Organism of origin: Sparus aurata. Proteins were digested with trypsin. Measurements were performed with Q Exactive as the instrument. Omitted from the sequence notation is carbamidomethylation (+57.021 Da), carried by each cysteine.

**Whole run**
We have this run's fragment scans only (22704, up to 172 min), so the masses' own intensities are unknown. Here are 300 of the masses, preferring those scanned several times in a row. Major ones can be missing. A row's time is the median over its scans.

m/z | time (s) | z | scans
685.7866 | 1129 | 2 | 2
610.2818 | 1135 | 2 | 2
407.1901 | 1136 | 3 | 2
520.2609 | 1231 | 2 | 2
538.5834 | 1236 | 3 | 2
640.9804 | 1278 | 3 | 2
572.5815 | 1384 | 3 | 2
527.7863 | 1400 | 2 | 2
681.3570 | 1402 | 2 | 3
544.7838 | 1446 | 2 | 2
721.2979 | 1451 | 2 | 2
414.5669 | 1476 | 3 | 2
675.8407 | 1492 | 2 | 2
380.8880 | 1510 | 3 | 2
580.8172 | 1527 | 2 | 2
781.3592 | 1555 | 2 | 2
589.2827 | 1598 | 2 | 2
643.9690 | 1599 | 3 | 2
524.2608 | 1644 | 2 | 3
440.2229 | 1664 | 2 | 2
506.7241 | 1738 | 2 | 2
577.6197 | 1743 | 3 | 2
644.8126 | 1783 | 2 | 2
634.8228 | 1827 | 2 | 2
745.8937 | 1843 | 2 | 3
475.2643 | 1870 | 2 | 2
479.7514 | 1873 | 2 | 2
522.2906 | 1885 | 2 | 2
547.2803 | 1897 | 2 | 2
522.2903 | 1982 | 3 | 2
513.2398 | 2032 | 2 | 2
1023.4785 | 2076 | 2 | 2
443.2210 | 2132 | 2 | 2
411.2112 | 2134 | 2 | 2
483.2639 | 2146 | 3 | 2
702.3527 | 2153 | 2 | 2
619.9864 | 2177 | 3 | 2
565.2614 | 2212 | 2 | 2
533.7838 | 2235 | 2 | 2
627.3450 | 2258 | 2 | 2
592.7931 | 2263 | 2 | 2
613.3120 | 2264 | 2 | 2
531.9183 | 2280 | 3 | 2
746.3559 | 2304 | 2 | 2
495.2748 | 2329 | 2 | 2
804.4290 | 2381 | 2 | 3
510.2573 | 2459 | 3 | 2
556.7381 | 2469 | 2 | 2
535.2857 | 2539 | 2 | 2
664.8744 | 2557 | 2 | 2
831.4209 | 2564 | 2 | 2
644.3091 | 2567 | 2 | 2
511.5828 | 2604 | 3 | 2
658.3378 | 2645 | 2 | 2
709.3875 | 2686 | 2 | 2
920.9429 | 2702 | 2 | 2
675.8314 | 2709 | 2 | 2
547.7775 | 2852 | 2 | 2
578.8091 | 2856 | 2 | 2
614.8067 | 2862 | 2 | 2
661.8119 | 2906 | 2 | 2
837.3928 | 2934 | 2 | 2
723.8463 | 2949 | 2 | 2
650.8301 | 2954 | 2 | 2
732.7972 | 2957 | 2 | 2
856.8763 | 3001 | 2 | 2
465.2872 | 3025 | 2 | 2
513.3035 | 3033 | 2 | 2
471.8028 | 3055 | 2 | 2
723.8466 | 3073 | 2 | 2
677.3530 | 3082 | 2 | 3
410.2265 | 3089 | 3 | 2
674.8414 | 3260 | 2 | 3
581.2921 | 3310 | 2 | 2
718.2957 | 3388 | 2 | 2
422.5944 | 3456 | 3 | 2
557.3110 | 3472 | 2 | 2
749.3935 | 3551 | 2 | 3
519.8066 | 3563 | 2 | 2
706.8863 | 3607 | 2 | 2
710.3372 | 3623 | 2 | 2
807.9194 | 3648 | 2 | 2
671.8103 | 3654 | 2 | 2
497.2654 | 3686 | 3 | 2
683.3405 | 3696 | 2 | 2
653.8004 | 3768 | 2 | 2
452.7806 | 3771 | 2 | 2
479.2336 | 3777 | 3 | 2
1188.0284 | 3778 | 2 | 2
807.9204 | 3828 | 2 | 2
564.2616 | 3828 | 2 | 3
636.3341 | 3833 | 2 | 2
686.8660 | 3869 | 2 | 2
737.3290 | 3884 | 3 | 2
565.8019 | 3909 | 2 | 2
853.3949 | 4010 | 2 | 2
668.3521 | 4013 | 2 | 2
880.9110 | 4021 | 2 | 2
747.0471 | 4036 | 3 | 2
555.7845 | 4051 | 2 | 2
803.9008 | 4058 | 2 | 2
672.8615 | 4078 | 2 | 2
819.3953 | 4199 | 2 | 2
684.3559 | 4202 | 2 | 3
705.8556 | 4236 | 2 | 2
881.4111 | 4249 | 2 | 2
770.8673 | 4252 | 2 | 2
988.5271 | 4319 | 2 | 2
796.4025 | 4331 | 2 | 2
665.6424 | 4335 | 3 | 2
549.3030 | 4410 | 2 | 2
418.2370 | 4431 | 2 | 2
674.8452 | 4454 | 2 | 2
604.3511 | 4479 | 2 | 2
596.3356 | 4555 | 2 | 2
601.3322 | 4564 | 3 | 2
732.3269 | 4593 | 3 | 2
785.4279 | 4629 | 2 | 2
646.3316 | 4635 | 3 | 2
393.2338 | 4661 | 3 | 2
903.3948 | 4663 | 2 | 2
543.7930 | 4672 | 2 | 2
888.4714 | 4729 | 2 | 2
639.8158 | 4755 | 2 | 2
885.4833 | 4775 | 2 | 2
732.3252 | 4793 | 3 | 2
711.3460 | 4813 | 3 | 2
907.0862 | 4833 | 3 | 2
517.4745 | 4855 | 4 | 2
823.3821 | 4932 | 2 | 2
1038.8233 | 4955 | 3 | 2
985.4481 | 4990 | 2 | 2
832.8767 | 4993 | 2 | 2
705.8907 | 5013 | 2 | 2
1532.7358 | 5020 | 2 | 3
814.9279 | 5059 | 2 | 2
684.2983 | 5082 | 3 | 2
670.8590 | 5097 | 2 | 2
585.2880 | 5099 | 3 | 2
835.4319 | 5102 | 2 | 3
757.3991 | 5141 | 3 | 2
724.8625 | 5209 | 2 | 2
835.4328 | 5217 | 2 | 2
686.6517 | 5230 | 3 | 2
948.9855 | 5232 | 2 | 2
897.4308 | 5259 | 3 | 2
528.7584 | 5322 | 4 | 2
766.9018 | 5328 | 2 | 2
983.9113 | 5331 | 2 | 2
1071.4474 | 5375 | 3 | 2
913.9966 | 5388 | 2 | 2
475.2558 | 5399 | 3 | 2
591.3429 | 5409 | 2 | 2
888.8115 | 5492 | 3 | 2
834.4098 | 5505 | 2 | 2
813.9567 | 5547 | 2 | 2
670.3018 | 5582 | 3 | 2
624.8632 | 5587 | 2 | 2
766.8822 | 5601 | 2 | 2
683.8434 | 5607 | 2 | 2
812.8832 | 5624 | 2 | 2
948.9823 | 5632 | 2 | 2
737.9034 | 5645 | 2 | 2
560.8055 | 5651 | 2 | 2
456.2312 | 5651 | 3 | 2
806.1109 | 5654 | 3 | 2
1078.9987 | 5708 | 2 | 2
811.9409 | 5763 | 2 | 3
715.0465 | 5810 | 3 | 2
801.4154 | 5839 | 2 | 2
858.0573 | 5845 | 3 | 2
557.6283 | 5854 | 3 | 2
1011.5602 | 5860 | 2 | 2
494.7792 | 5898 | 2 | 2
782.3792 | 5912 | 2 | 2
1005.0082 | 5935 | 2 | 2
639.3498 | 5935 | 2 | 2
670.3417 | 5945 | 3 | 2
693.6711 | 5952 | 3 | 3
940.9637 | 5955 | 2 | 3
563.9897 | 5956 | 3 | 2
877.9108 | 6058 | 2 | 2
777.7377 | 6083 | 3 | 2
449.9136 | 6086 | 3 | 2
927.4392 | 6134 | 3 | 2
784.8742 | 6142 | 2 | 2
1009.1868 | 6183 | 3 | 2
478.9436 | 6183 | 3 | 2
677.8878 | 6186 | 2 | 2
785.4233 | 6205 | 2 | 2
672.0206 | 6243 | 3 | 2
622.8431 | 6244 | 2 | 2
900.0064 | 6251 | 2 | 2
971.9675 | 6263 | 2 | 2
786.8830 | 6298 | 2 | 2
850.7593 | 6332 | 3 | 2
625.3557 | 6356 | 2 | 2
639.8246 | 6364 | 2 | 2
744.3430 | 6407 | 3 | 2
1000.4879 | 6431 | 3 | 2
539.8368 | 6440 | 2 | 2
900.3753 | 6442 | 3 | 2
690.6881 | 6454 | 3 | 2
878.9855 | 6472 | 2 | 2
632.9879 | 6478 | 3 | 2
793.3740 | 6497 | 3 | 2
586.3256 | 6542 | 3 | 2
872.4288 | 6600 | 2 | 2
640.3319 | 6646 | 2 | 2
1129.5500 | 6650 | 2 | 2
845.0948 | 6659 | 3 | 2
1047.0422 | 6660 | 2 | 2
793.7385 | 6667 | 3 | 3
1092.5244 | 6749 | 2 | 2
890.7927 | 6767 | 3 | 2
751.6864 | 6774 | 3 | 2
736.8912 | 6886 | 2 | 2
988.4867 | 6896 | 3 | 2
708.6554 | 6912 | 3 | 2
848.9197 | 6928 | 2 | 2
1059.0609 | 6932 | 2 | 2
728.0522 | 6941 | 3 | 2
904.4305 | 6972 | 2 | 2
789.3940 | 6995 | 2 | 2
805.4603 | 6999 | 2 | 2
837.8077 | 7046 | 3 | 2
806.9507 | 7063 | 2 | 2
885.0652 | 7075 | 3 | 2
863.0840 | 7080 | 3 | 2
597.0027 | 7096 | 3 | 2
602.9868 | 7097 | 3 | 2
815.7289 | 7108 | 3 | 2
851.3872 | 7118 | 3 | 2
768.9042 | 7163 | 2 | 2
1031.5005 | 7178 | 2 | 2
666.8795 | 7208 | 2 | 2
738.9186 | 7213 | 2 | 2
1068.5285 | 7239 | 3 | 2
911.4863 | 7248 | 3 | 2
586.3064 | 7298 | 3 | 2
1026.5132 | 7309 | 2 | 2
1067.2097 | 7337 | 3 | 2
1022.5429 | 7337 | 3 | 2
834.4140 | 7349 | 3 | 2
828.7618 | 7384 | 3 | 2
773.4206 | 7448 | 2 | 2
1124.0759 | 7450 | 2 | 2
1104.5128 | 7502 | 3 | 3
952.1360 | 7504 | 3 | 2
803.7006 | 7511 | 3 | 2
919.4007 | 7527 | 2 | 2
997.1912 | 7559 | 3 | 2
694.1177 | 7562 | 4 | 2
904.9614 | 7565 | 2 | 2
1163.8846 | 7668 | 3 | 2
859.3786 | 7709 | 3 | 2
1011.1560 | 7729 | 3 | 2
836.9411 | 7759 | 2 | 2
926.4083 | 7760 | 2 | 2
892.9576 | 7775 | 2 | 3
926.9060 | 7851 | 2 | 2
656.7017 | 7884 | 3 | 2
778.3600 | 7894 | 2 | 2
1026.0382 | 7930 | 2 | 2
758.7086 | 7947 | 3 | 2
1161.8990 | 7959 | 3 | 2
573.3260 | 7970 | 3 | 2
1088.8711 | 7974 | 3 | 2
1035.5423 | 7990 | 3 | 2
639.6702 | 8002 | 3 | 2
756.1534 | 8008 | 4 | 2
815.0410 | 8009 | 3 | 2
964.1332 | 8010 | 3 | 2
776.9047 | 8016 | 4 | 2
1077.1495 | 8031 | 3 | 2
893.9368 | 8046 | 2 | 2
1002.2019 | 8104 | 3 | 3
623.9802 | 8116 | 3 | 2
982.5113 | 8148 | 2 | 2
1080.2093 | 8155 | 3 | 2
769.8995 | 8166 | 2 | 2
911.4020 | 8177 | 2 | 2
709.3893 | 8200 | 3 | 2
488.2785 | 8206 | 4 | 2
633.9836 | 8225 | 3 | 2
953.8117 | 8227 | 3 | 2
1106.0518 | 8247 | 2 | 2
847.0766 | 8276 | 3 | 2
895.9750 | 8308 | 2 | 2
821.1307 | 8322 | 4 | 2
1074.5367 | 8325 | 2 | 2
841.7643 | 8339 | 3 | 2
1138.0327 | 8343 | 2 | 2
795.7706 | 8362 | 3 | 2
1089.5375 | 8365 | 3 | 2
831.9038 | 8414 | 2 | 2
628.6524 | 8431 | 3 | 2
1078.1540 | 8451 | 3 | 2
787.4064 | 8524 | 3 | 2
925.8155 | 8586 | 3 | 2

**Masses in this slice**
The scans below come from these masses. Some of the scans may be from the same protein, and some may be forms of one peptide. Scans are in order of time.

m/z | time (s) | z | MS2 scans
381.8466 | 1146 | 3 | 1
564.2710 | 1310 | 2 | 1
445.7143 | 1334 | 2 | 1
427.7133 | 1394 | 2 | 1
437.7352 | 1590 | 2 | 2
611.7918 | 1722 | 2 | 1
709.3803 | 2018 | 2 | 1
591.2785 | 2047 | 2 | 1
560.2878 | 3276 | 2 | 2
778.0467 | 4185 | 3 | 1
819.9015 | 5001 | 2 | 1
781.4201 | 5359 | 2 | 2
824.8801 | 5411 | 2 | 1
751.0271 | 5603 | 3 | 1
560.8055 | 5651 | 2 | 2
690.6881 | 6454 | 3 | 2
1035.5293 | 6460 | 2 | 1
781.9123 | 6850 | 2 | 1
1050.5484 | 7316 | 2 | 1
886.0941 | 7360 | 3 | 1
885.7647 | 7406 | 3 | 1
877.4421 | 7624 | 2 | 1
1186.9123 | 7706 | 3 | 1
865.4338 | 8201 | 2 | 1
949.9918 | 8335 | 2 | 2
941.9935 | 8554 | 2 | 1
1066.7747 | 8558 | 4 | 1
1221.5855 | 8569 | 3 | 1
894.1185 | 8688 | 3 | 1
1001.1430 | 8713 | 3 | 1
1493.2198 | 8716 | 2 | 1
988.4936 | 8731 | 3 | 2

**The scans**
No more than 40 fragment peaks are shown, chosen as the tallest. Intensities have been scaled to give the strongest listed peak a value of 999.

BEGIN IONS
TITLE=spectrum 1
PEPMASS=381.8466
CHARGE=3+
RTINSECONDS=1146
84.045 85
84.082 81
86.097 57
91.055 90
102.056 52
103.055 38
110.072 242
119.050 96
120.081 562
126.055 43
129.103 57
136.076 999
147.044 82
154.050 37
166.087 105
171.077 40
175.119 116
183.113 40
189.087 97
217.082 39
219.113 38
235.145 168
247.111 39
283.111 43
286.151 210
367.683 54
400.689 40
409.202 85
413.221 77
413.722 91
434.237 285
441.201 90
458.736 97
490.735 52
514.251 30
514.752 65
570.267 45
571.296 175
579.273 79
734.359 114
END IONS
Assigned peaks: Imm-H at 110.072 | Imm-Y at 136.076 | y(1) at 175.119 | a(2) at 235.145 | VM[+15.9949] internal at 247.111 | y(5)++ at 286.151 | y(6)++ at 367.683 | y(7)-CH4SO++ at 409.202 | y(4) at 434.237 | y(7)++ at 441.201 | y(8)-CH4SO++ at 458.736 | y(8)++ at 490.735 | y(5) at 571.296 | y(6) at 734.359
Putative IDs:
  YVM[+15.9949]YHGTTR [0.99]
From: PARP catalytic domain-containing protein (A0A671XHZ7)

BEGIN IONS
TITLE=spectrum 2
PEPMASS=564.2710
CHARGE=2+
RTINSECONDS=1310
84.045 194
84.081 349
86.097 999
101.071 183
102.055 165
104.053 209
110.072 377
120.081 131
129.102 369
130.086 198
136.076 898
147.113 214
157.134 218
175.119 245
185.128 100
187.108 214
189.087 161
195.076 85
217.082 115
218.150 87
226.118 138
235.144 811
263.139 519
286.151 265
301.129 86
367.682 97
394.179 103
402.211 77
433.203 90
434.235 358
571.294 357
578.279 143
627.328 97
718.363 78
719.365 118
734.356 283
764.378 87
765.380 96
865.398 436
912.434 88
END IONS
Relative to scan 1, this peptide measures about 15.99 Da lighter. Shared peaks include scan 1's y(1), y(4), y(5), y(5)++, y(6) and y(6)++. Moved by the same mass, divided by the ion's charge: scan 1's y(7)++ to 433.203.
Assigned peaks: Imm-M at 104.053 | Imm-H at 110.072 | Imm-Y at 136.076 | y(1) at 175.119 | a(2) at 235.144 | b(2) at 263.139 | y(5)++ at 286.151 | YH internal at 301.129 | y(6)++ at 367.682 | b(3) at 394.179 | y(7)++ at 433.203 | y(4) at 434.235 | y(5) at 571.294 | y(6) at 734.356 | y(7) at 865.398
Putative IDs:
  YVMYHGTTR [0.95]
From: PARP catalytic domain-containing protein (A0A671XHZ7)

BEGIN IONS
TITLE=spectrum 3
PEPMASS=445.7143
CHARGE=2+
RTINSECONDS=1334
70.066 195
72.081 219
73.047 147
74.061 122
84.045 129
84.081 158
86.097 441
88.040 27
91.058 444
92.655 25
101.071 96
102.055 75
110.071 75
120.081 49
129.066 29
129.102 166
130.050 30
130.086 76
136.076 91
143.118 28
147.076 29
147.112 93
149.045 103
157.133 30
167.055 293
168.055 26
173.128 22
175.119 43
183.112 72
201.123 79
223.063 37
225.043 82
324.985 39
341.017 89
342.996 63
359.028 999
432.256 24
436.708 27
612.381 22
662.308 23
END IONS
Assigned peaks: -
Putative IDs: unknown

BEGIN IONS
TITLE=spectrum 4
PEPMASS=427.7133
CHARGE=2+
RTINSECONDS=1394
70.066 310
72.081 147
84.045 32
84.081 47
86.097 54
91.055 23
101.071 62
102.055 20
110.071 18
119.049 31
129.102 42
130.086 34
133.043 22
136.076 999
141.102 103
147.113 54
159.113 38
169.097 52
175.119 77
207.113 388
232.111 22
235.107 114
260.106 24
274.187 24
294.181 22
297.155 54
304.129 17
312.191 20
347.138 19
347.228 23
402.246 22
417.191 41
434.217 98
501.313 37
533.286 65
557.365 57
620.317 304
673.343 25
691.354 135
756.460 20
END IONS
Assigned peaks: Imm-V at 72.081 | Imm-C(cam) at 133.043 | Imm-Y at 136.076 | y(1) at 175.119 | a(2) at 207.113 | VC-CO internal at 232.111 | b(2) at 235.107 | VC internal at 260.106 | y(2) at 274.187 | b(3)-H2O at 304.129 | SVC internal at 347.138 | y(3)-NH3 at 417.191 | y(3) at 434.217 | y(4) at 533.286 | y(5) at 620.317 | y(6)-H2O at 673.343 | y(6) at 691.354
Putative IDs:
  YASVCVR [0.99]
From: Galactose-specific lectin nattectin-like (LOC115585363, A0A671YZV5)

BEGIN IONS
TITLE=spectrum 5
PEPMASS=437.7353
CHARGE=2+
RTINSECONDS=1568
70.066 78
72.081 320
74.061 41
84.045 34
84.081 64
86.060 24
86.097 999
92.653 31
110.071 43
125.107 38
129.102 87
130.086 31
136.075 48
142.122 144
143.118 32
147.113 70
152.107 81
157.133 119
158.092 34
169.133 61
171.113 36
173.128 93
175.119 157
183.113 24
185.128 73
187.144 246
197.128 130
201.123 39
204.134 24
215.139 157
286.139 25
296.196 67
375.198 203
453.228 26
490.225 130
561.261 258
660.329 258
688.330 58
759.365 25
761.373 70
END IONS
Assigned peaks: Imm-V at 72.081 | Imm-T at 74.061 | Imm-E-H2O at 84.045 | Imm-L/I at 86.097 | VA-CO internal at 143.118 | y(1)-NH3 at 158.092 | VA internal at 171.113 | TV-CO internal at 173.128 | y(1) at 175.119 | TV-H2O internal at 183.113 | a(2) at 187.144 | b(2)-H2O at 197.128 | TV internal at 201.123 | b(2) at 215.139 | VAD internal at 286.139 | b(3)-H2O at 296.196 | y(3) at 375.198 | y(4) at 490.225 | y(5) at 561.261 | y(6) at 660.329 | y(7) at 761.373
Putative IDs:
  LTVADAER [0.99]
From: Galactose-specific lectin nattectin-like (LOC115585363, A0A671YZV5)

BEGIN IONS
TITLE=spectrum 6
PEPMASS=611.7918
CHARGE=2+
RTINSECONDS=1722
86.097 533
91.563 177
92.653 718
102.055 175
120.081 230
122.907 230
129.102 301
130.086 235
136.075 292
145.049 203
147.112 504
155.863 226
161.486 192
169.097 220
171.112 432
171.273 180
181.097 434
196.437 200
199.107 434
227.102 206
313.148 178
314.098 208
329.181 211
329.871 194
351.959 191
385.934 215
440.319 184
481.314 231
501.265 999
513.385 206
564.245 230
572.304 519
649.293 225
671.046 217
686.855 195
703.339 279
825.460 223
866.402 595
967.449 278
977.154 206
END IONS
Assigned peaks: Imm-E at 102.055 | y(1)-H2O at 129.102 | y(1)-NH3 at 130.086 | Imm-Y at 136.075 | y(1) at 147.112 | y(4) at 501.265 | PTYMA internal at 564.245 | y(5) at 572.304 | y(6) at 703.339 | y(7) at 866.402 | y(8) at 967.449
Putative IDs:
  GTPTYMAPEQK [0.99]
From: Eukaryotic translation initiation factor 2-alpha kinase 2 (A0A671VI25)

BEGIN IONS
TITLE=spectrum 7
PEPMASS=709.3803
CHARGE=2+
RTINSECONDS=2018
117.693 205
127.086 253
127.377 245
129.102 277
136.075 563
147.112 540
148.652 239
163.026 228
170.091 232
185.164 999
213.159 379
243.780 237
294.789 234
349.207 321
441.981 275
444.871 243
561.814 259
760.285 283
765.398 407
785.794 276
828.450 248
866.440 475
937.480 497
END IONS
Assigned peaks: y(1)-H2O at 129.102 | y(1) at 147.112 | a(2) at 185.164 | b(2) at 213.159 | y(3) at 349.207 | y(7) at 765.398 | y(8) at 866.440 | y(9) at 937.480
Putative IDs:
  VIGPNATTESVTTK [0.90]
From: NK-lysin (LOC115597422, A0A671U0E6)

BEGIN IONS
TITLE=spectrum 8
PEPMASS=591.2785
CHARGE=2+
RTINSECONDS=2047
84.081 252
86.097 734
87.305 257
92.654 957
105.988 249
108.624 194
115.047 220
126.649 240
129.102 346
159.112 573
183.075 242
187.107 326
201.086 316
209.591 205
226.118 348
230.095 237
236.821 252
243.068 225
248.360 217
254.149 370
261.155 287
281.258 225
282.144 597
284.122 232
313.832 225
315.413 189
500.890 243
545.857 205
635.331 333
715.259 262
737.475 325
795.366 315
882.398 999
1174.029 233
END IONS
Assigned peaks: Imm-K-NH3 at 84.081 | Imm-L/I at 86.097 | y(1)-H2O at 129.102 | b(2)-H2O at 183.075 | b(2) at 201.086 | y(2) at 261.155 | b(3)-H2O at 282.144 | y(6) at 635.331 | y(7) at 795.366 | y(8) at 882.398
Putative IDs:
  [+42.0106]-ASVSCSSSLNK [0.99]
From: Glutamine synthetase (LOC115592361, A0A671YVC0)

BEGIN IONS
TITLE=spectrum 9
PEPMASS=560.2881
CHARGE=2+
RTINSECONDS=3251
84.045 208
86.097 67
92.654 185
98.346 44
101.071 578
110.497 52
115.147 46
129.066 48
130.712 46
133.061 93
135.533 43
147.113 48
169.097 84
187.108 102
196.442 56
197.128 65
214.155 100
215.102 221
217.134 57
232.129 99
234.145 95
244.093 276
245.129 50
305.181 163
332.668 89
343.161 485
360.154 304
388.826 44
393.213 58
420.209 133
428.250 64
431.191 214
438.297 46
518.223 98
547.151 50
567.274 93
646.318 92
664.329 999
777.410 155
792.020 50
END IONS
Assigned peaks: Imm-Q-NH3 at 84.045 | Imm-L/I at 86.097 | Imm-Q at 101.071 | y(1) at 147.113 | a(2) at 187.108 | b(2) at 215.102 | PF-CO internal at 217.134 | y(2) at 234.145 | DQ internal at 244.093 | PF internal at 245.129 | y(3) at 305.181 | y(6)++ at 332.668 | b(3) at 343.161 | PFD internal at 360.154 | y(4) at 420.209 | PFDA internal at 431.191 | PFDAS internal at 518.223 | y(5) at 567.274 | y(6)-H2O at 646.318 | y(6) at 664.329 | y(7) at 777.410
Putative IDs:
  VDQIPFDASK [0.99]
From: Scinderin like a (scinla, A0A671V0U3)

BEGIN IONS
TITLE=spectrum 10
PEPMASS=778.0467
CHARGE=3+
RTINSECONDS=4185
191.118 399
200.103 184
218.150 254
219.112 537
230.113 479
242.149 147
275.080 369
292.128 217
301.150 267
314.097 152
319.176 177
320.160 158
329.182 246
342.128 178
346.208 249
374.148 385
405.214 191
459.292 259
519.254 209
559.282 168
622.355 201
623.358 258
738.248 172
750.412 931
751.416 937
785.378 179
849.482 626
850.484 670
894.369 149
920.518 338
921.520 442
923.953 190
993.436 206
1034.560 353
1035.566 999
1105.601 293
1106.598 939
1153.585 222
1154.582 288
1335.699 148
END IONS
Assigned peaks: b(2) at 275.080 | b(3) at 374.148 | y(5) at 559.282 | y(7) at 785.378 | y(11) at 1153.585 | y(11) iso1 at 1154.582
Putative IDs:
  CNVLPTEEHVTGPLPEPASER [0.90]
From: Na(+)/H(+) exchange regulatory cofactor NHE-RF (NHERF1, A0A671VYK4)
Apparently also in the isolation window: FATQANAVGAYIQAK (2+), giving y(2) at 218.150 | b(2) at 219.112 | b(3) at 320.160 | y(3) at 346.208 | y(4) at 459.292 | b(5) at 519.254 | y(5) at 622.355 | y(7) at 750.412 | y(8) at 849.482 | y(9) at 920.518 | y(10) at 1034.560 | y(11) at 1105.601

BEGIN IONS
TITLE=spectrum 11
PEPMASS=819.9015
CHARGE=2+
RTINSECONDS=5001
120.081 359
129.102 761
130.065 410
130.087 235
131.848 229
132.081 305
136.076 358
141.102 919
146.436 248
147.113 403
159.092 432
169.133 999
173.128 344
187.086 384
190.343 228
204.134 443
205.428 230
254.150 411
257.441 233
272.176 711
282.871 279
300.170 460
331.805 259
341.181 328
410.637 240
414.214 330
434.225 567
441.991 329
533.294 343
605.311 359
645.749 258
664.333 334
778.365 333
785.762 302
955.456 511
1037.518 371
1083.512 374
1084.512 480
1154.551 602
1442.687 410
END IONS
Assigned peaks: y(1)-H2O at 129.102 | y(1)-NH3 at 130.087 | Imm-Y at 136.076 | y(1) at 147.113 | Imm-W at 159.092 | y(2) at 204.134 | a(2) at 272.176 | b(2) at 300.170 | b(3) at 414.214 | y(4) at 434.225 | y(5) at 533.294 | y(6) at 664.333 | y(8) at 955.456 | y(9) at 1083.512 | y(9) iso1 at 1084.512 | y(10) at 1154.551
Putative IDs:
  LWNAAQYQMVTEGK [0.99]
From: Deoxyribodipyrimidine photo-lyase (cpdp, A0A671ULS9)

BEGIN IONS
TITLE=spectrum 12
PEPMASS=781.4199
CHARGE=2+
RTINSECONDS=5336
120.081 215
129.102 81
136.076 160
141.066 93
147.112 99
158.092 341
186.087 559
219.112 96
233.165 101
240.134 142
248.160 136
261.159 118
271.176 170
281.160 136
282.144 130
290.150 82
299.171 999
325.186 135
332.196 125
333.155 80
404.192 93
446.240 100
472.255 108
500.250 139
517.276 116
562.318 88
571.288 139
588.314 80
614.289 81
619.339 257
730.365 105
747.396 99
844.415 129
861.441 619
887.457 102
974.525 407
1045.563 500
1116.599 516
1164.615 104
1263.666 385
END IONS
Assigned peaks: Imm-F at 120.081 | y(1)-H2O at 129.102 | y(1) at 147.112 | a(2) at 158.092 | b(2) at 186.087 | FA internal at 219.112 | LF-CO internal at 233.165 | y(2) at 248.160 | LF internal at 261.159 | a(3) at 271.176 | b(3)-H2O at 281.160 | b(3)-NH3 at 282.144 | FAA internal at 290.150 | b(3) at 299.171 | ALF internal at 332.196 | b(4) at 446.240 | b(5)-NH3 at 500.250 | b(5) at 517.276 | y(5) at 562.318 | b(6)-NH3 at 571.288 | b(6) at 588.314 | y(6) at 619.339 | y(7)-NH3 at 730.365 | y(7) at 747.396 | y(8)-NH3 at 844.415 | y(8) at 861.441 | y(9) at 974.525 | y(10) at 1045.563 | y(11) at 1116.599 | y(12) at 1263.666
Putative IDs:
  NALFAAINQGSNITK [0.99]
From: Adenylyl cyclase-associated protein (CAP1, A0A671U7N5)

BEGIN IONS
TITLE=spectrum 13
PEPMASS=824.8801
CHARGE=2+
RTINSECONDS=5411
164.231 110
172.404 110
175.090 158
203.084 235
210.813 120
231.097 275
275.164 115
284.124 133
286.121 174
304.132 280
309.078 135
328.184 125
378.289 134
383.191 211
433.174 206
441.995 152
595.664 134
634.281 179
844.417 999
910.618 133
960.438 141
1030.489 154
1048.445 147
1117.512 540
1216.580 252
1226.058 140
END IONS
Assigned peaks: a(2) at 175.090 | b(2) at 203.084 | TE internal at 231.097 | ADP internal at 284.124 | b(3)-H2O at 286.121 | b(3) at 304.132 | DPLG internal at 383.191 | b(4) at 433.174 | y(5) at 634.281 | y(7) at 844.417 | y(9) at 1030.489 | y(10) at 1117.512 | y(11) at 1216.580
Putative IDs:
  MATEVSADPLGDEWK [0.99]
From: 40S ribosomal protein S6 (RPS6, A0A671WV63)

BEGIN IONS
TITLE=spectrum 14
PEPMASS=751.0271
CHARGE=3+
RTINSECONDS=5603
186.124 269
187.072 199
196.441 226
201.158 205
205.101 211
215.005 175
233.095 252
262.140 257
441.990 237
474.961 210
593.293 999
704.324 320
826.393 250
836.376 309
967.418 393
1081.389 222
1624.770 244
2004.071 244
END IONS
Assigned peaks: GK internal at 186.124 | a(2) at 205.101 | b(2) at 233.095 | y(2) at 262.140 | y(5) at 593.293 | y(6)-NH3 at 704.324 | y(7) at 836.376 | y(8) at 967.418
Putative IDs:
  MTIGKPEELDGLMDQPAYDK [0.90]
From: Glycine cleavage system H protein (gcshb, A0A671XL15)

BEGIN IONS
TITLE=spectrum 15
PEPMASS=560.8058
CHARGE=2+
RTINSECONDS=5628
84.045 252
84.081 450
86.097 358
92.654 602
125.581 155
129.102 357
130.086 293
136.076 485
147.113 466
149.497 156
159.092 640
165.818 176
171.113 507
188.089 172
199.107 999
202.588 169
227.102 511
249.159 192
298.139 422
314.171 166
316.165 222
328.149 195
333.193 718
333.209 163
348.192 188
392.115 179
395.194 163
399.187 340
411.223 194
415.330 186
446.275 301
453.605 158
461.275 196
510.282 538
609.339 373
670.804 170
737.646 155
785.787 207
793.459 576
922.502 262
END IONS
Assigned peaks: Imm-E-H2O at 84.045 | Imm-K-NH3 at 84.081 | Imm-L/I at 86.097 | y(1)-H2O at 129.102 | y(1)-NH3 at 130.086 | Imm-Y at 136.076 | y(1) at 147.113 | Imm-W at 159.092 | a(2) at 171.113 | b(2) at 199.107 | PE internal at 227.102 | PEA internal at 298.139 | EAL internal at 314.171 | y(2)-NH3 at 316.165 | b(3) at 328.149 | y(2) at 333.193 | ALY internal at 348.192 | b(4) at 399.187 | PEAL internal at 411.223 | y(3) at 446.275 | ALYL internal at 461.275 | y(8)++ at 510.282 | y(4) at 609.339 | y(6) at 793.459 | y(7) at 922.502
Putative IDs:
  TPEALYLWK [0.99]
From: Scinderin like a (scinla, A0A671V0U3)

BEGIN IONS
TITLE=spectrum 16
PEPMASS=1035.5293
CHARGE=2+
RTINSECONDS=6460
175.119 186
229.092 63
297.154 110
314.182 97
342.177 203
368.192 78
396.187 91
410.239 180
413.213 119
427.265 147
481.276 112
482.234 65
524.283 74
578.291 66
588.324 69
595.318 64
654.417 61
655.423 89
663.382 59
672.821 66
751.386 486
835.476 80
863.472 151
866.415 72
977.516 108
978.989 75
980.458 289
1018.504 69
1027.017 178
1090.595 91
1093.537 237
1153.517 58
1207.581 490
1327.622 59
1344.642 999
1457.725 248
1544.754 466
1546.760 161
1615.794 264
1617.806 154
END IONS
Assigned peaks: y(1) at 175.119 | GGN internal at 229.092 | a(4) at 314.182 | b(4) at 342.177 | y(4) at 588.324 | b(7)-H2O at 595.318 | y(10)++ at 672.821 | y(5) at 751.386 | a(9) at 835.476 | b(9) at 863.472 | y(6) at 866.415 | b(10) at 977.516 | y(17)++ at 978.989 | y(7) at 980.458 | parent-NH3++ at 1027.017 | b(11) at 1090.595 | y(8) at 1093.537 | y(9) at 1207.581 | y(10)-NH3 at 1327.622 | y(10) at 1344.642 | y(11) at 1457.725 | y(12) at 1544.754 | y(13) at 1615.794
Putative IDs:
  LGGNLASIHNINDYNWIR [0.99]
From: Galactose-specific lectin nattectin-like (LOC115585363, A0A671YZV5)

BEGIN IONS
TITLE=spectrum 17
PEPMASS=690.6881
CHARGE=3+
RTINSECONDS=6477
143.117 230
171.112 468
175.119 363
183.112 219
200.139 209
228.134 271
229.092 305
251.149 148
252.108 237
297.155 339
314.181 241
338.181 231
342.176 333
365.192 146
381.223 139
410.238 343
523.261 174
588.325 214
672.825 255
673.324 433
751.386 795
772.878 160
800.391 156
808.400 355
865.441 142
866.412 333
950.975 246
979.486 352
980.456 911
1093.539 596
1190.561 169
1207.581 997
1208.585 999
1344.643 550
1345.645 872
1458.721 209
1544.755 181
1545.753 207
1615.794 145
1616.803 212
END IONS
Same neutral mass as scan 16, at another charge and at about the same time. Recurring here: scan 16's y(6), y(7), y(8), y(9), y(10), y(10)++, y(12) and y(13).
Assigned peaks: a(2) at 143.117 | b(2) at 171.112 | y(1) at 175.119 | a(3) at 200.139 | b(3) at 228.134 | GGN internal at 229.092 | IH internal at 251.149 | HN internal at 252.108 | a(4) at 314.181 | SIH internal at 338.181 | b(4) at 342.176 | IHN internal at 365.192 | y(4) at 588.325 | y(10)++ at 672.825 | y(5) at 751.386 | y(12)++ at 772.878 | y(13)++ at 808.400 | y(6) at 866.412 | y(7) at 980.456 | y(8) at 1093.539 | y(9)-NH3 at 1190.561 | y(9) at 1207.581 | y(9) iso1 at 1208.585 | y(10) at 1344.643 | y(10) iso1 at 1345.645 | y(12) at 1544.755 | y(12) iso1 at 1545.753 | y(13) at 1615.794 | y(13) iso1 at 1616.803
Putative IDs:
  LGGNLASIHNINDYNWIR [0.99]
From: Galactose-specific lectin nattectin-like (LOC115585363, A0A671YZV5)

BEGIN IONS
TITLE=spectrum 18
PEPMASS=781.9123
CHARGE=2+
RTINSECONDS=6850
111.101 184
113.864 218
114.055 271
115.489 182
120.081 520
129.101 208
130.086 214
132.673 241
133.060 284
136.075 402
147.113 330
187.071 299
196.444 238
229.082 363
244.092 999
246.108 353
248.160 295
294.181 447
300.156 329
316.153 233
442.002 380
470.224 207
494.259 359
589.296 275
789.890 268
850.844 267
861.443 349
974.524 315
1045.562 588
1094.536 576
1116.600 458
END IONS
Compared with scan 12, this peptide measures about 0.98 Da heavier. The peaks in common include that scan's y(1), y(2), y(8), y(9), y(10) and y(11). Moved by the same mass: scan 12's b(2) to 187.071, b(3) to 300.156, b(6) to 589.296.
Assigned peaks: Imm-F at 120.081 | y(1)-H2O at 129.101 | y(1)-NH3 at 130.086 | y(1) at 147.113 | b(2) at 187.071 | y(2) at 248.160 | b(3) at 300.156 | b(6) at 589.296 | y(8) at 861.443 | y(9) at 974.524 | y(10) at 1045.562 | y(11) at 1116.600
Putative IDs:
  N[+0.9840]ALFAAINQGSNITK [0.98]
From: Adenylyl cyclase-associated protein (CAP1, A0A671U7N5)

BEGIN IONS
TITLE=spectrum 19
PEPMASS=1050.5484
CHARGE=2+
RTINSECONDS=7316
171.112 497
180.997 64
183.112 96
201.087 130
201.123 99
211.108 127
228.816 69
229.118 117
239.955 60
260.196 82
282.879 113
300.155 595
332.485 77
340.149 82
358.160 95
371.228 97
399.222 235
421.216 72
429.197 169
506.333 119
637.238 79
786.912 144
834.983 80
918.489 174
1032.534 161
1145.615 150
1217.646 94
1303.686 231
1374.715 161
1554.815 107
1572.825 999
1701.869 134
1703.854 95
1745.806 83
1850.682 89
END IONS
Assigned peaks: b(2) at 171.112 | VE-CO internal at 201.123 | VE-H2O internal at 211.108 | VE internal at 229.118 | y(2) at 260.196 | b(3) at 300.155 | EVE-H2O internal at 340.149 | EVE internal at 358.160 | a(4) at 371.228 | b(4) at 399.222 | y(4) at 506.333 | y(15)++ at 786.912 | y(8) at 918.489 | y(9) at 1032.534 | y(10) at 1145.615 | y(12) at 1303.686 | y(13) at 1374.715 | y(15)-H2O at 1554.815 | y(15) at 1572.825 | y(16) at 1701.869
Putative IDs:
  AVEVEPTASALNTN[-17.0265]DVFVLK [0.65]
  AVEVEPTASALN[-17.0265]TNDVFVLK [0.05]
From: Scinderin like a (scinla, A0A671V0U3), if the peptide is right

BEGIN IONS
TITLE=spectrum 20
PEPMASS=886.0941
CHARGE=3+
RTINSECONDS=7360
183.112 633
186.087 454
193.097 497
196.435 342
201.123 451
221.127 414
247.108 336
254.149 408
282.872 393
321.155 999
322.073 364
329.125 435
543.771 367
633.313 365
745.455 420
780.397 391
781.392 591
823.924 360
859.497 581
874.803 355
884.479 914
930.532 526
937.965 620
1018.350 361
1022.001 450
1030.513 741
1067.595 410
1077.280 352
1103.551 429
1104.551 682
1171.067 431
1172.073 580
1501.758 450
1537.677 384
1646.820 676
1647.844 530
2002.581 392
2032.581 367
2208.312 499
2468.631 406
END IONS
Assigned peaks: b(3) at 186.087 | y(7) at 745.455 | y(14)++ at 780.397 | y(15)++ at 823.924 | y(8) at 859.497 | y(9) at 930.532 | y(17)++ at 937.965 | y(19)-NH3++ at 1022.001 | y(19)++ at 1030.513 | y(10) at 1067.595 | y(15) at 1646.820
Putative IDs:
  GAGYTFGQDISETFN[+0.9840]HANGLTLVSR [0.85]
From: Serine/threonine-protein phosphatase (LOC115581371, A0A671UL29)

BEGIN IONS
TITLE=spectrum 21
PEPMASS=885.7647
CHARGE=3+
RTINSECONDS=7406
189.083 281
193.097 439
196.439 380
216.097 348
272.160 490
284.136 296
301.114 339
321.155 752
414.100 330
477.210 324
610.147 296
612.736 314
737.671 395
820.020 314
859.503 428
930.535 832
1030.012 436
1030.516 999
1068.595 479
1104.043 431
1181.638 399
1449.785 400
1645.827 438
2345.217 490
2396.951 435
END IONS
Relative to scan 20, the neutral mass is about 0.99 Da lighter. Shared peaks include that scan's y(8) and y(9). Shifted by that mass, divided by the ion's charge: scan 20's y(15) to 1645.827, y(19)++ to 1030.012.
Assigned peaks: GLT internal at 272.160 | GQD internal at 301.114 | y(8) at 859.503 | y(9) at 930.535 | y(19)++ at 1030.012 | y(19)++ iso1 at 1030.516 | y(11) at 1181.638 | y(15) at 1645.827
Putative IDs:
  GAGYTFGQDISETFNHANGLTLVSR [0.60]
From: Serine/threonine-protein phosphatase (LOC115581371, A0A671UL29), if the peptide is right

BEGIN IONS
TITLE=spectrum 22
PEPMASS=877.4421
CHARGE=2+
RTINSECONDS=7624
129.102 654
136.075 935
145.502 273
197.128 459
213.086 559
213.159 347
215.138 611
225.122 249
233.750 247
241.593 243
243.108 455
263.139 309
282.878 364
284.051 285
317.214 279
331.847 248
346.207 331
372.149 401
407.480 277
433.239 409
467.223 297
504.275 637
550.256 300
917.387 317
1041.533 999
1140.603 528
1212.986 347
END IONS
Assigned peaks: y(1)-H2O at 129.102 | Imm-Y at 136.075 | a(2) at 215.138 | b(2)-H2O at 225.122 | NQ internal at 243.108 | VY internal at 263.139 | y(4) at 346.207 | NQE internal at 372.149 | y(5) at 433.239 | b(4)-H2O at 467.223 | y(6) at 504.275 | y(10) at 1041.533 | y(11) at 1140.603
Putative IDs:
  EINQEVYNFLASAGAK [0.90]
From: Aconitate hydratase, mitochondrial (ACO2, A0A671U1I2)

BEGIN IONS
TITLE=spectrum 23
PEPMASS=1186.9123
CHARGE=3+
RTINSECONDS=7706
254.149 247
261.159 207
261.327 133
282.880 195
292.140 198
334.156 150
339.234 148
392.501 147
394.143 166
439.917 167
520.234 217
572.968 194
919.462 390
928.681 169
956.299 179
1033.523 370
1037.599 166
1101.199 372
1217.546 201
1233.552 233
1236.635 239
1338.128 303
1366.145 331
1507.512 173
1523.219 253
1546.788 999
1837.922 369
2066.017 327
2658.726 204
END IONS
Assigned peaks: PGV internal at 254.149 | b(2) at 261.159 | PGH internal at 292.140 | PMPGH internal at 520.234 | y(17)++ at 919.462 | y(19)++ at 1033.523 | y(11) at 1236.635 | y(25)++ at 1366.145 | y(28)++ at 1523.219 | y(14) at 1546.788 | y(17) at 1837.922 | y(19) at 2066.017
Putative IDs:
  IFPGVNAEGYNMSIPMPGHPVNFSQATLSQAQR [0.60]
From: Ubiquitin-like modifier-activating enzyme ATG7 (ATG7, A0A671W3V5), if the peptide is right

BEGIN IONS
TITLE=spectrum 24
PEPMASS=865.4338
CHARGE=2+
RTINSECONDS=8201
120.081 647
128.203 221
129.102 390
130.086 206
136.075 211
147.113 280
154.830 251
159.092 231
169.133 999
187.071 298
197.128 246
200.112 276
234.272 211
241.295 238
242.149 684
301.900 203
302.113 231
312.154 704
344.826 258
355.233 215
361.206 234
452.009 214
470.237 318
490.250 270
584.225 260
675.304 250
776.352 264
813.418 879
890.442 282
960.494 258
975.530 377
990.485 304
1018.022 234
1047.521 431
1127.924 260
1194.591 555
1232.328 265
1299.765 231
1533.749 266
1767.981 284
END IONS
Assigned peaks: y(1)-H2O at 129.102 | y(1)-NH3 at 130.086 | y(1) at 147.113 | Imm-W at 159.092 | a(2) at 169.133 | b(2) at 197.128 | b(3) at 312.154 | y(3) at 361.206 | y(4) at 490.250 | y(9) at 975.530 | y(13) at 1533.749
Putative IDs:
  PVDWEQTLASLEVDK [0.85]
From: Deoxyribodipyrimidine photo-lyase (cpdp, A0A671ULS9)

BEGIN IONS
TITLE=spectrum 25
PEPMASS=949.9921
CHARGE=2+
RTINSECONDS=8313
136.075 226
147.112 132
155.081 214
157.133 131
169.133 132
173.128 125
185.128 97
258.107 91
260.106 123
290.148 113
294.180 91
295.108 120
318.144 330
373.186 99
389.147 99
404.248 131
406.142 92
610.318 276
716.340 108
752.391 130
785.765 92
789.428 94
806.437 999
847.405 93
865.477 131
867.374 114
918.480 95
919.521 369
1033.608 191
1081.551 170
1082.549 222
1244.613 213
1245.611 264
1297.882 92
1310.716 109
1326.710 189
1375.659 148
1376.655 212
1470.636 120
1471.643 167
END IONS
Assigned peaks: y(1) at 147.112 | a(2) at 157.133 | b(2) at 185.128 | y(2) at 294.180 | MQE internal at 389.147 | y(6) at 610.318 | y(8) at 806.437 | b(7) at 867.374 | y(9) at 919.521 | y(12) at 1326.710
Putative IDs:
  LAMQEFM[+15.9949]ILPVGASTFK [0.75]
  LAM[+15.9949]QEFMILPVGASTFK [0.20]
From: phosphopyruvate hydratase (eno1b, A0A671XLL4)

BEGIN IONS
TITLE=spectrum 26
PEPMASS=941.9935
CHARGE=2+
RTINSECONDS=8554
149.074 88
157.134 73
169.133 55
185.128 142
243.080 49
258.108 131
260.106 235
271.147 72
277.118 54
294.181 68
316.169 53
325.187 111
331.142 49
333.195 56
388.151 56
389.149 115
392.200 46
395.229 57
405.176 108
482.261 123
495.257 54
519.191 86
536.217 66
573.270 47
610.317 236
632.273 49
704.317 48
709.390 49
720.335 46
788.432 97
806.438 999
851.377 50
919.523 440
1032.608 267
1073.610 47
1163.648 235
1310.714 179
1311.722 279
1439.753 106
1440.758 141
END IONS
Assigned peaks: a(2) at 157.134 | b(2) at 185.128 | QE internal at 258.108 | MQ internal at 260.106 | EF internal at 277.118 | y(2) at 294.181 | b(3) at 316.169 | PVGA internal at 325.187 | AMQ internal at 331.142 | MQE internal at 389.149 | FMI internal at 392.200 | y(3) at 395.229 | QEF internal at 405.176 | y(4) at 482.261 | MQEF internal at 536.217 | b(5) at 573.270 | y(6) at 610.317 | y(7) at 709.390 | b(6) at 720.335 | y(8)-H2O at 788.432 | y(8) at 806.438 | b(7) at 851.377 | y(9) at 919.523 | y(10) at 1032.608 | y(11) at 1163.648 | y(12) at 1310.714 | y(12) iso1 at 1311.722 | y(13) at 1439.753 | y(13) iso1 at 1440.758
Putative IDs:
  LAMQEFMILPVGASTFK [0.99]
From: phosphopyruvate hydratase (eno1b, A0A671XLL4)

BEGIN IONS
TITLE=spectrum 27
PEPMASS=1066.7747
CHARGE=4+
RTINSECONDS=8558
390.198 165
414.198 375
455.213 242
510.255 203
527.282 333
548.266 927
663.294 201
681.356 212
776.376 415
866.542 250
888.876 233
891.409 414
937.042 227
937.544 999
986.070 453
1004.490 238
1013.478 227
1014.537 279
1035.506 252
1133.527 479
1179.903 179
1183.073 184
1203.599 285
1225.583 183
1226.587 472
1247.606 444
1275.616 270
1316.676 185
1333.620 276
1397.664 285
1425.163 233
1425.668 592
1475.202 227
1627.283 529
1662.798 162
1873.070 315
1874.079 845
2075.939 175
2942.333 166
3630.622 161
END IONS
Assigned peaks: -
Putative IDs: no reliable match

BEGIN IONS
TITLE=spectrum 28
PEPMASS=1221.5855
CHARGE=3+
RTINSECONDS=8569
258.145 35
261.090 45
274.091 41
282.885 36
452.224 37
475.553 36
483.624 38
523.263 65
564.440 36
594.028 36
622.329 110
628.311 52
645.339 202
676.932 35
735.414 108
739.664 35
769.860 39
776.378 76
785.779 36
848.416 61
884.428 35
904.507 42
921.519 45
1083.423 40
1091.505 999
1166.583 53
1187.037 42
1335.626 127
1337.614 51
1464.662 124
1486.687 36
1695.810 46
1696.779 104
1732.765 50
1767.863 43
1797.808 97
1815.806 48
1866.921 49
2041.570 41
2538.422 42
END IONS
Assigned peaks: ME internal at 261.090 | b(4) at 452.224 | b(5) at 523.263 | b(6) at 622.329 | y(5)-NH3 at 628.311 | y(5) at 645.339 | b(7) at 735.414 | y(6) at 776.378 | b(17)++ at 848.416 | b(9) at 921.519 | y(9) at 1091.505 | y(11) at 1335.626 | y(12) at 1464.662 | b(17) at 1695.810 | y(15) at 1797.808
Putative IDs:
  VSHQAVLSVDETGTEAAAVTTMEIMPMSMPEIMR [0.90]
From: Serpin peptidase inhibitor, clade A (alpha-1 antiproteinase, antitrypsin), member 1 (SERPINA4, A0A671VHN9)

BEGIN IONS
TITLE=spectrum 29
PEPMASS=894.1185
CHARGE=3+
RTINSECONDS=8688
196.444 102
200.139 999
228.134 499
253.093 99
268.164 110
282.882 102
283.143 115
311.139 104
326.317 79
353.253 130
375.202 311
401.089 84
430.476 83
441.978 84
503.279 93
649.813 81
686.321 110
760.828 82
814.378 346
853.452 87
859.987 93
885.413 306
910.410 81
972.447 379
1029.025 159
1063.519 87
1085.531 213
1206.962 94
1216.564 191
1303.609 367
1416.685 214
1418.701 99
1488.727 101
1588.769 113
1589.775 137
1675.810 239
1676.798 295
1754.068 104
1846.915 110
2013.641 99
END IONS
Assigned peaks: a(2) at 200.139 | b(2) at 228.134 | PLG internal at 268.164 | FY-CO internal at 283.143 | FY internal at 311.139 | b(3) at 375.202 | y(6) at 686.321 | y(8) at 814.378 | y(9) at 885.413 | y(10) at 972.447 | y(22)-NH3++ at 1063.519 | y(11) at 1085.531 | y(12) at 1216.564 | y(13) at 1303.609 | y(14) at 1416.685 | y(16) at 1588.769 | y(16) iso1 at 1589.775 | y(17) at 1675.810
Putative IDs:
  NIFYSPLGISTALSMLSAGASGETHR [0.90]
From: Serpin peptidase inhibitor, clade A (alpha-1 antiproteinase, antitrypsin), member 1 (SERPINA4, A0A671VHN9)

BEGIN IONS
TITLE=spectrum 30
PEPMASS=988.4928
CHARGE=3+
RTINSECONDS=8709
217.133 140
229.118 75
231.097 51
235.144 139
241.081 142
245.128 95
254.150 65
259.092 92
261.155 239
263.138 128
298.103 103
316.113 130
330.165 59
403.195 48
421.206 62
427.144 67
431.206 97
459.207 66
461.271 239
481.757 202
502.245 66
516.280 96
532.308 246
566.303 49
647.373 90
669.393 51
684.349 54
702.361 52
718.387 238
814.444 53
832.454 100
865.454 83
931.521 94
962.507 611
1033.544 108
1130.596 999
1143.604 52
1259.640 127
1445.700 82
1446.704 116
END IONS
Assigned peaks: EV internal at 229.118 | TE internal at 231.097 | a(2) at 235.144 | EE-H2O internal at 241.081 | b(2)-H2O at 245.128 | EE internal at 259.092 | y(3) at 261.155 | b(2) at 263.138 | EEG-H2O internal at 298.103 | EEG internal at 316.113 | VTE internal at 330.165 | b(4)-H2O at 403.195 | b(4) at 421.206 | PFW internal at 431.206 | TEVE internal at 459.207 | y(5) at 461.271 | y(9)++ at 481.757 | APFW internal at 502.245 | b(5)-H2O at 516.280 | y(6) at 532.308 | b(6) at 647.373 | PFWASL internal at 702.361 | y(7) at 718.387 | b(9)-H2O at 814.444 | b(9) at 832.454 | y(8) at 865.454 | b(10) at 931.521 | y(9) at 962.507 | y(10) at 1033.544 | y(11) at 1130.596 | b(12)-H2O at 1143.604 | y(12) at 1259.640 | y(14) at 1445.700 | y(14) iso1 at 1446.704
Putative IDs:
  YVASLLGGAVTEVEEGEEPAPFWASLGGK [0.99]
From: Scinderin like a (scinla, A0A671V0U3)

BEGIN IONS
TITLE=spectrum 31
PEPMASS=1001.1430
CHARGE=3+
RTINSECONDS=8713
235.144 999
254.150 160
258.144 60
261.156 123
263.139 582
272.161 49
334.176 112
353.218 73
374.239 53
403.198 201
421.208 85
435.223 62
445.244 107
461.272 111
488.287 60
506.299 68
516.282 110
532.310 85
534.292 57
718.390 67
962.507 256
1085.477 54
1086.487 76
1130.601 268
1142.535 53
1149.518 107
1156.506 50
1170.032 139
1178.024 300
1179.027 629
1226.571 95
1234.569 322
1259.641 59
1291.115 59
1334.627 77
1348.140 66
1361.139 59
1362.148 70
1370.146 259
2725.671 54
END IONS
Against scan 30, the neutral mass is about 37.95 Da heavier. Shared peaks include that scan's b(4), y(3), y(5), y(6), y(7), y(9), y(11) and y(12).
Assigned peaks: a(2) at 235.144 | ASL-H2O internal at 254.150 | y(6)-NH3++ at 258.144 | y(3) at 261.156 | b(2) at 263.139 | ASL internal at 272.161 | b(3) at 334.176 | y(4) at 374.239 | b(4)-H2O at 403.198 | b(4) at 421.208 | y(5) at 461.272 | a(5) at 506.299 | b(5)-H2O at 516.282 | y(6) at 532.310 | b(5) at 534.292 | y(7) at 718.390 | y(9) at 962.507 | y(20)++ at 1085.477 | y(11) at 1130.601 | y(22)++ at 1149.518 | y(23)++ at 1178.024 | y(24)++ at 1234.569 | y(12) at 1259.641 | y(25)++ at 1291.115 | y(26)++ at 1334.627 | y(27)-H2O++ at 1361.139 | y(27)++ at 1370.146
Putative IDs:
  YVASLLGGAVTEVEEGEEPAPFWASLGGK, carrying a calcium ion in place of two protons (+37.947 Da) at an undetermined site [0.90]
From: Scinderin like a (scinla, A0A671V0U3)

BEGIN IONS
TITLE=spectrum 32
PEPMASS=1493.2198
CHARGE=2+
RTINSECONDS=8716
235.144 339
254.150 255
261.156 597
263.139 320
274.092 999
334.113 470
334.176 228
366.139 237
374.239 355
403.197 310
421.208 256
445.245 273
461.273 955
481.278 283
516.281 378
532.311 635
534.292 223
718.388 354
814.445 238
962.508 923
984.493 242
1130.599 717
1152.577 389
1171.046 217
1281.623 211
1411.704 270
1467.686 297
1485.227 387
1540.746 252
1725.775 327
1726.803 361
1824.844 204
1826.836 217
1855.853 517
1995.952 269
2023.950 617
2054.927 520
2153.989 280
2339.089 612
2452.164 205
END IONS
Against scan 30, the neutral mass is about 21.97 Da heavier. Recurring here: scan 30's b(2), b(4), y(3), y(5), y(6), y(7), y(9) and y(11).
Assigned peaks: a(2) at 235.144 | y(3) at 261.156 | b(2) at 263.139 | b(3) at 334.176 | y(4) at 374.239 | b(4)-H2O at 403.197 | b(4) at 421.208 | y(5) at 461.273 | b(5)-H2O at 516.281 | y(6) at 532.311 | b(5) at 534.292 | y(7) at 718.388 | b(9)-H2O at 814.445 | y(9) at 962.508 | y(11) at 1130.599 | y(28)++ at 1411.704 | b(15) at 1540.746 | y(16) at 1725.775 | b(17) at 1726.803 | y(17) at 1824.844 | b(18) at 1855.853 | a(20) at 1995.952 | b(20) at 2023.950 | y(19) at 2054.927 | y(20) at 2153.989 | y(23) at 2339.089 | y(24) at 2452.164
Putative IDs:
  YVASLLGGAVTEVEEGEEPAPFWASLGGK, carrying a sodium ion in place of a proton (+21.982 Da) at an undetermined site [0.90]
From: Scinderin like a (scinla, A0A671V0U3)

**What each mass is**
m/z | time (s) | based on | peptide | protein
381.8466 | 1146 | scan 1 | YVM[+15.9949]YHGTTR | PARP catalytic domain-containing protein (A0A671XHZ7)
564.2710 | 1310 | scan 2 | YVMYHGTTR | PARP catalytic domain-containing protein (A0A671XHZ7)
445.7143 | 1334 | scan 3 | unknown | -
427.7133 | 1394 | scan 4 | YASVCVR | Galactose-specific lectin nattectin-like (A0A671YZV5)
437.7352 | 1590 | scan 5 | LTVADAER | Galactose-specific lectin nattectin-like (A0A671YZV5)
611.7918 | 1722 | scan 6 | GTPTYMAPEQK | Eukaryotic translation initiation factor 2-alpha kinase 2 (A0A671VI25)
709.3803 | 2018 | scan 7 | VIGPNATTESVTTK | NK-lysin (A0A671U0E6)
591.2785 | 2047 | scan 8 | [+42.0106]-ASVSCSSSLNK | Glutamine synthetase (A0A671YVC0)
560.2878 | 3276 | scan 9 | VDQIPFDASK | scinla
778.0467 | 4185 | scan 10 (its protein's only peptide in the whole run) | CNVLPTEEHVTGPLPEPASER | NHERF1 (rests on one peptide)
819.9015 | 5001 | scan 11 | LWNAAQYQMVTEGK | cpdp
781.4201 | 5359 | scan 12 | NALFAAINQGSNITK | CAP1
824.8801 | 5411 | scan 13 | MATEVSADPLGDEWK | RPS6
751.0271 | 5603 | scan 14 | MTIGKPEELDGLMDQPAYDK | gcshb
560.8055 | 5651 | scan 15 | TPEALYLWK | scinla
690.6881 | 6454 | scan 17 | LGGNLASIHNINDYNWIR | Galactose-specific lectin nattectin-like (A0A671YZV5)
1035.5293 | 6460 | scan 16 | LGGNLASIHNINDYNWIR | Galactose-specific lectin nattectin-like (A0A671YZV5)
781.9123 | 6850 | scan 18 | N[+0.9840]ALFAAINQGSNITK | CAP1
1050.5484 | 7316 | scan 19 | AVEVEPTASALNTN[-17.0265]DVFVLK (uncertain) | scinla, if the peptide is right
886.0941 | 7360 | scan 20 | GAGYTFGQDISETFN[+0.9840]HANGLTLVSR | Serine/threonine-protein phosphatase (A0A671UL29)
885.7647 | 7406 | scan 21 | GAGYTFGQDISETFNHANGLTLVSR (uncertain) | Serine/threonine-protein phosphatase (A0A671UL29), if the peptide is right
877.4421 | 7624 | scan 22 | EINQEVYNFLASAGAK | ACO2
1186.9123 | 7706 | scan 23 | IFPGVNAEGYNMSIPMPGHPVNFSQATLSQAQR (uncertain) | ATG7, if the peptide is right
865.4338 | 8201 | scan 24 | PVDWEQTLASLEVDK | cpdp
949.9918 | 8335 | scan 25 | LAMQEFM[+15.9949]ILPVGASTFK (site uncertain) | eno1b
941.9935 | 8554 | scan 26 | LAMQEFMILPVGASTFK | eno1b
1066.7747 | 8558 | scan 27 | unknown | -
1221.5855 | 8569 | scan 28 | VSHQAVLSVDETGTEAAAVTTMEIMPMSMPEIMR | SERPINA4
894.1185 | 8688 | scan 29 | NIFYSPLGISTALSMLSAGASGETHR | SERPINA4
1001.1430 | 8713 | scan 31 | YVASLLGGAVTEVEEGEEPAPFWASLGGK, carrying a calcium ion in place of two protons (+37.947 Da) at an undetermined site | scinla
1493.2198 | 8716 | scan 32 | YVASLLGGAVTEVEEGEEPAPFWASLGGK + a sodium ion in place of a proton (+21.982 Da) (site open) | scinla
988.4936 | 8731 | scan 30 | YVASLLGGAVTEVEEGEEPAPFWASLGGK | scinla

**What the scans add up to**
- Scans 4, 5, 16 and 17: 3 peptides of Galactose-specific lectin nattectin-like (LOC115585363, A0A671YZV5). These scans cover residues 66-73, 78-95 and 168-174 of its 176 residues.
- Scans 9, 15, 30, 31 and 32: 3 peptides of Scinderin like a (scinla, A0A671V0U3). These scans cover residues 345-354, 526-534 and 548-576 of its 716 residues. Scan 19 may belong here too.
- Scans 11 and 24: 2 peptides of Deoxyribodipyrimidine photo-lyase (cpdp, A0A671ULS9). These scans cover residues 288-302 and 440-453 of its 547 residues.
- Scans 28 and 29: 2 peptides of Serpin peptidase inhibitor, clade A (alpha-1 antiproteinase, antitrypsin), member 1 (SERPINA4, A0A671VHN9). These scans cover residues 97-122 and 378-411 of its 440 residues.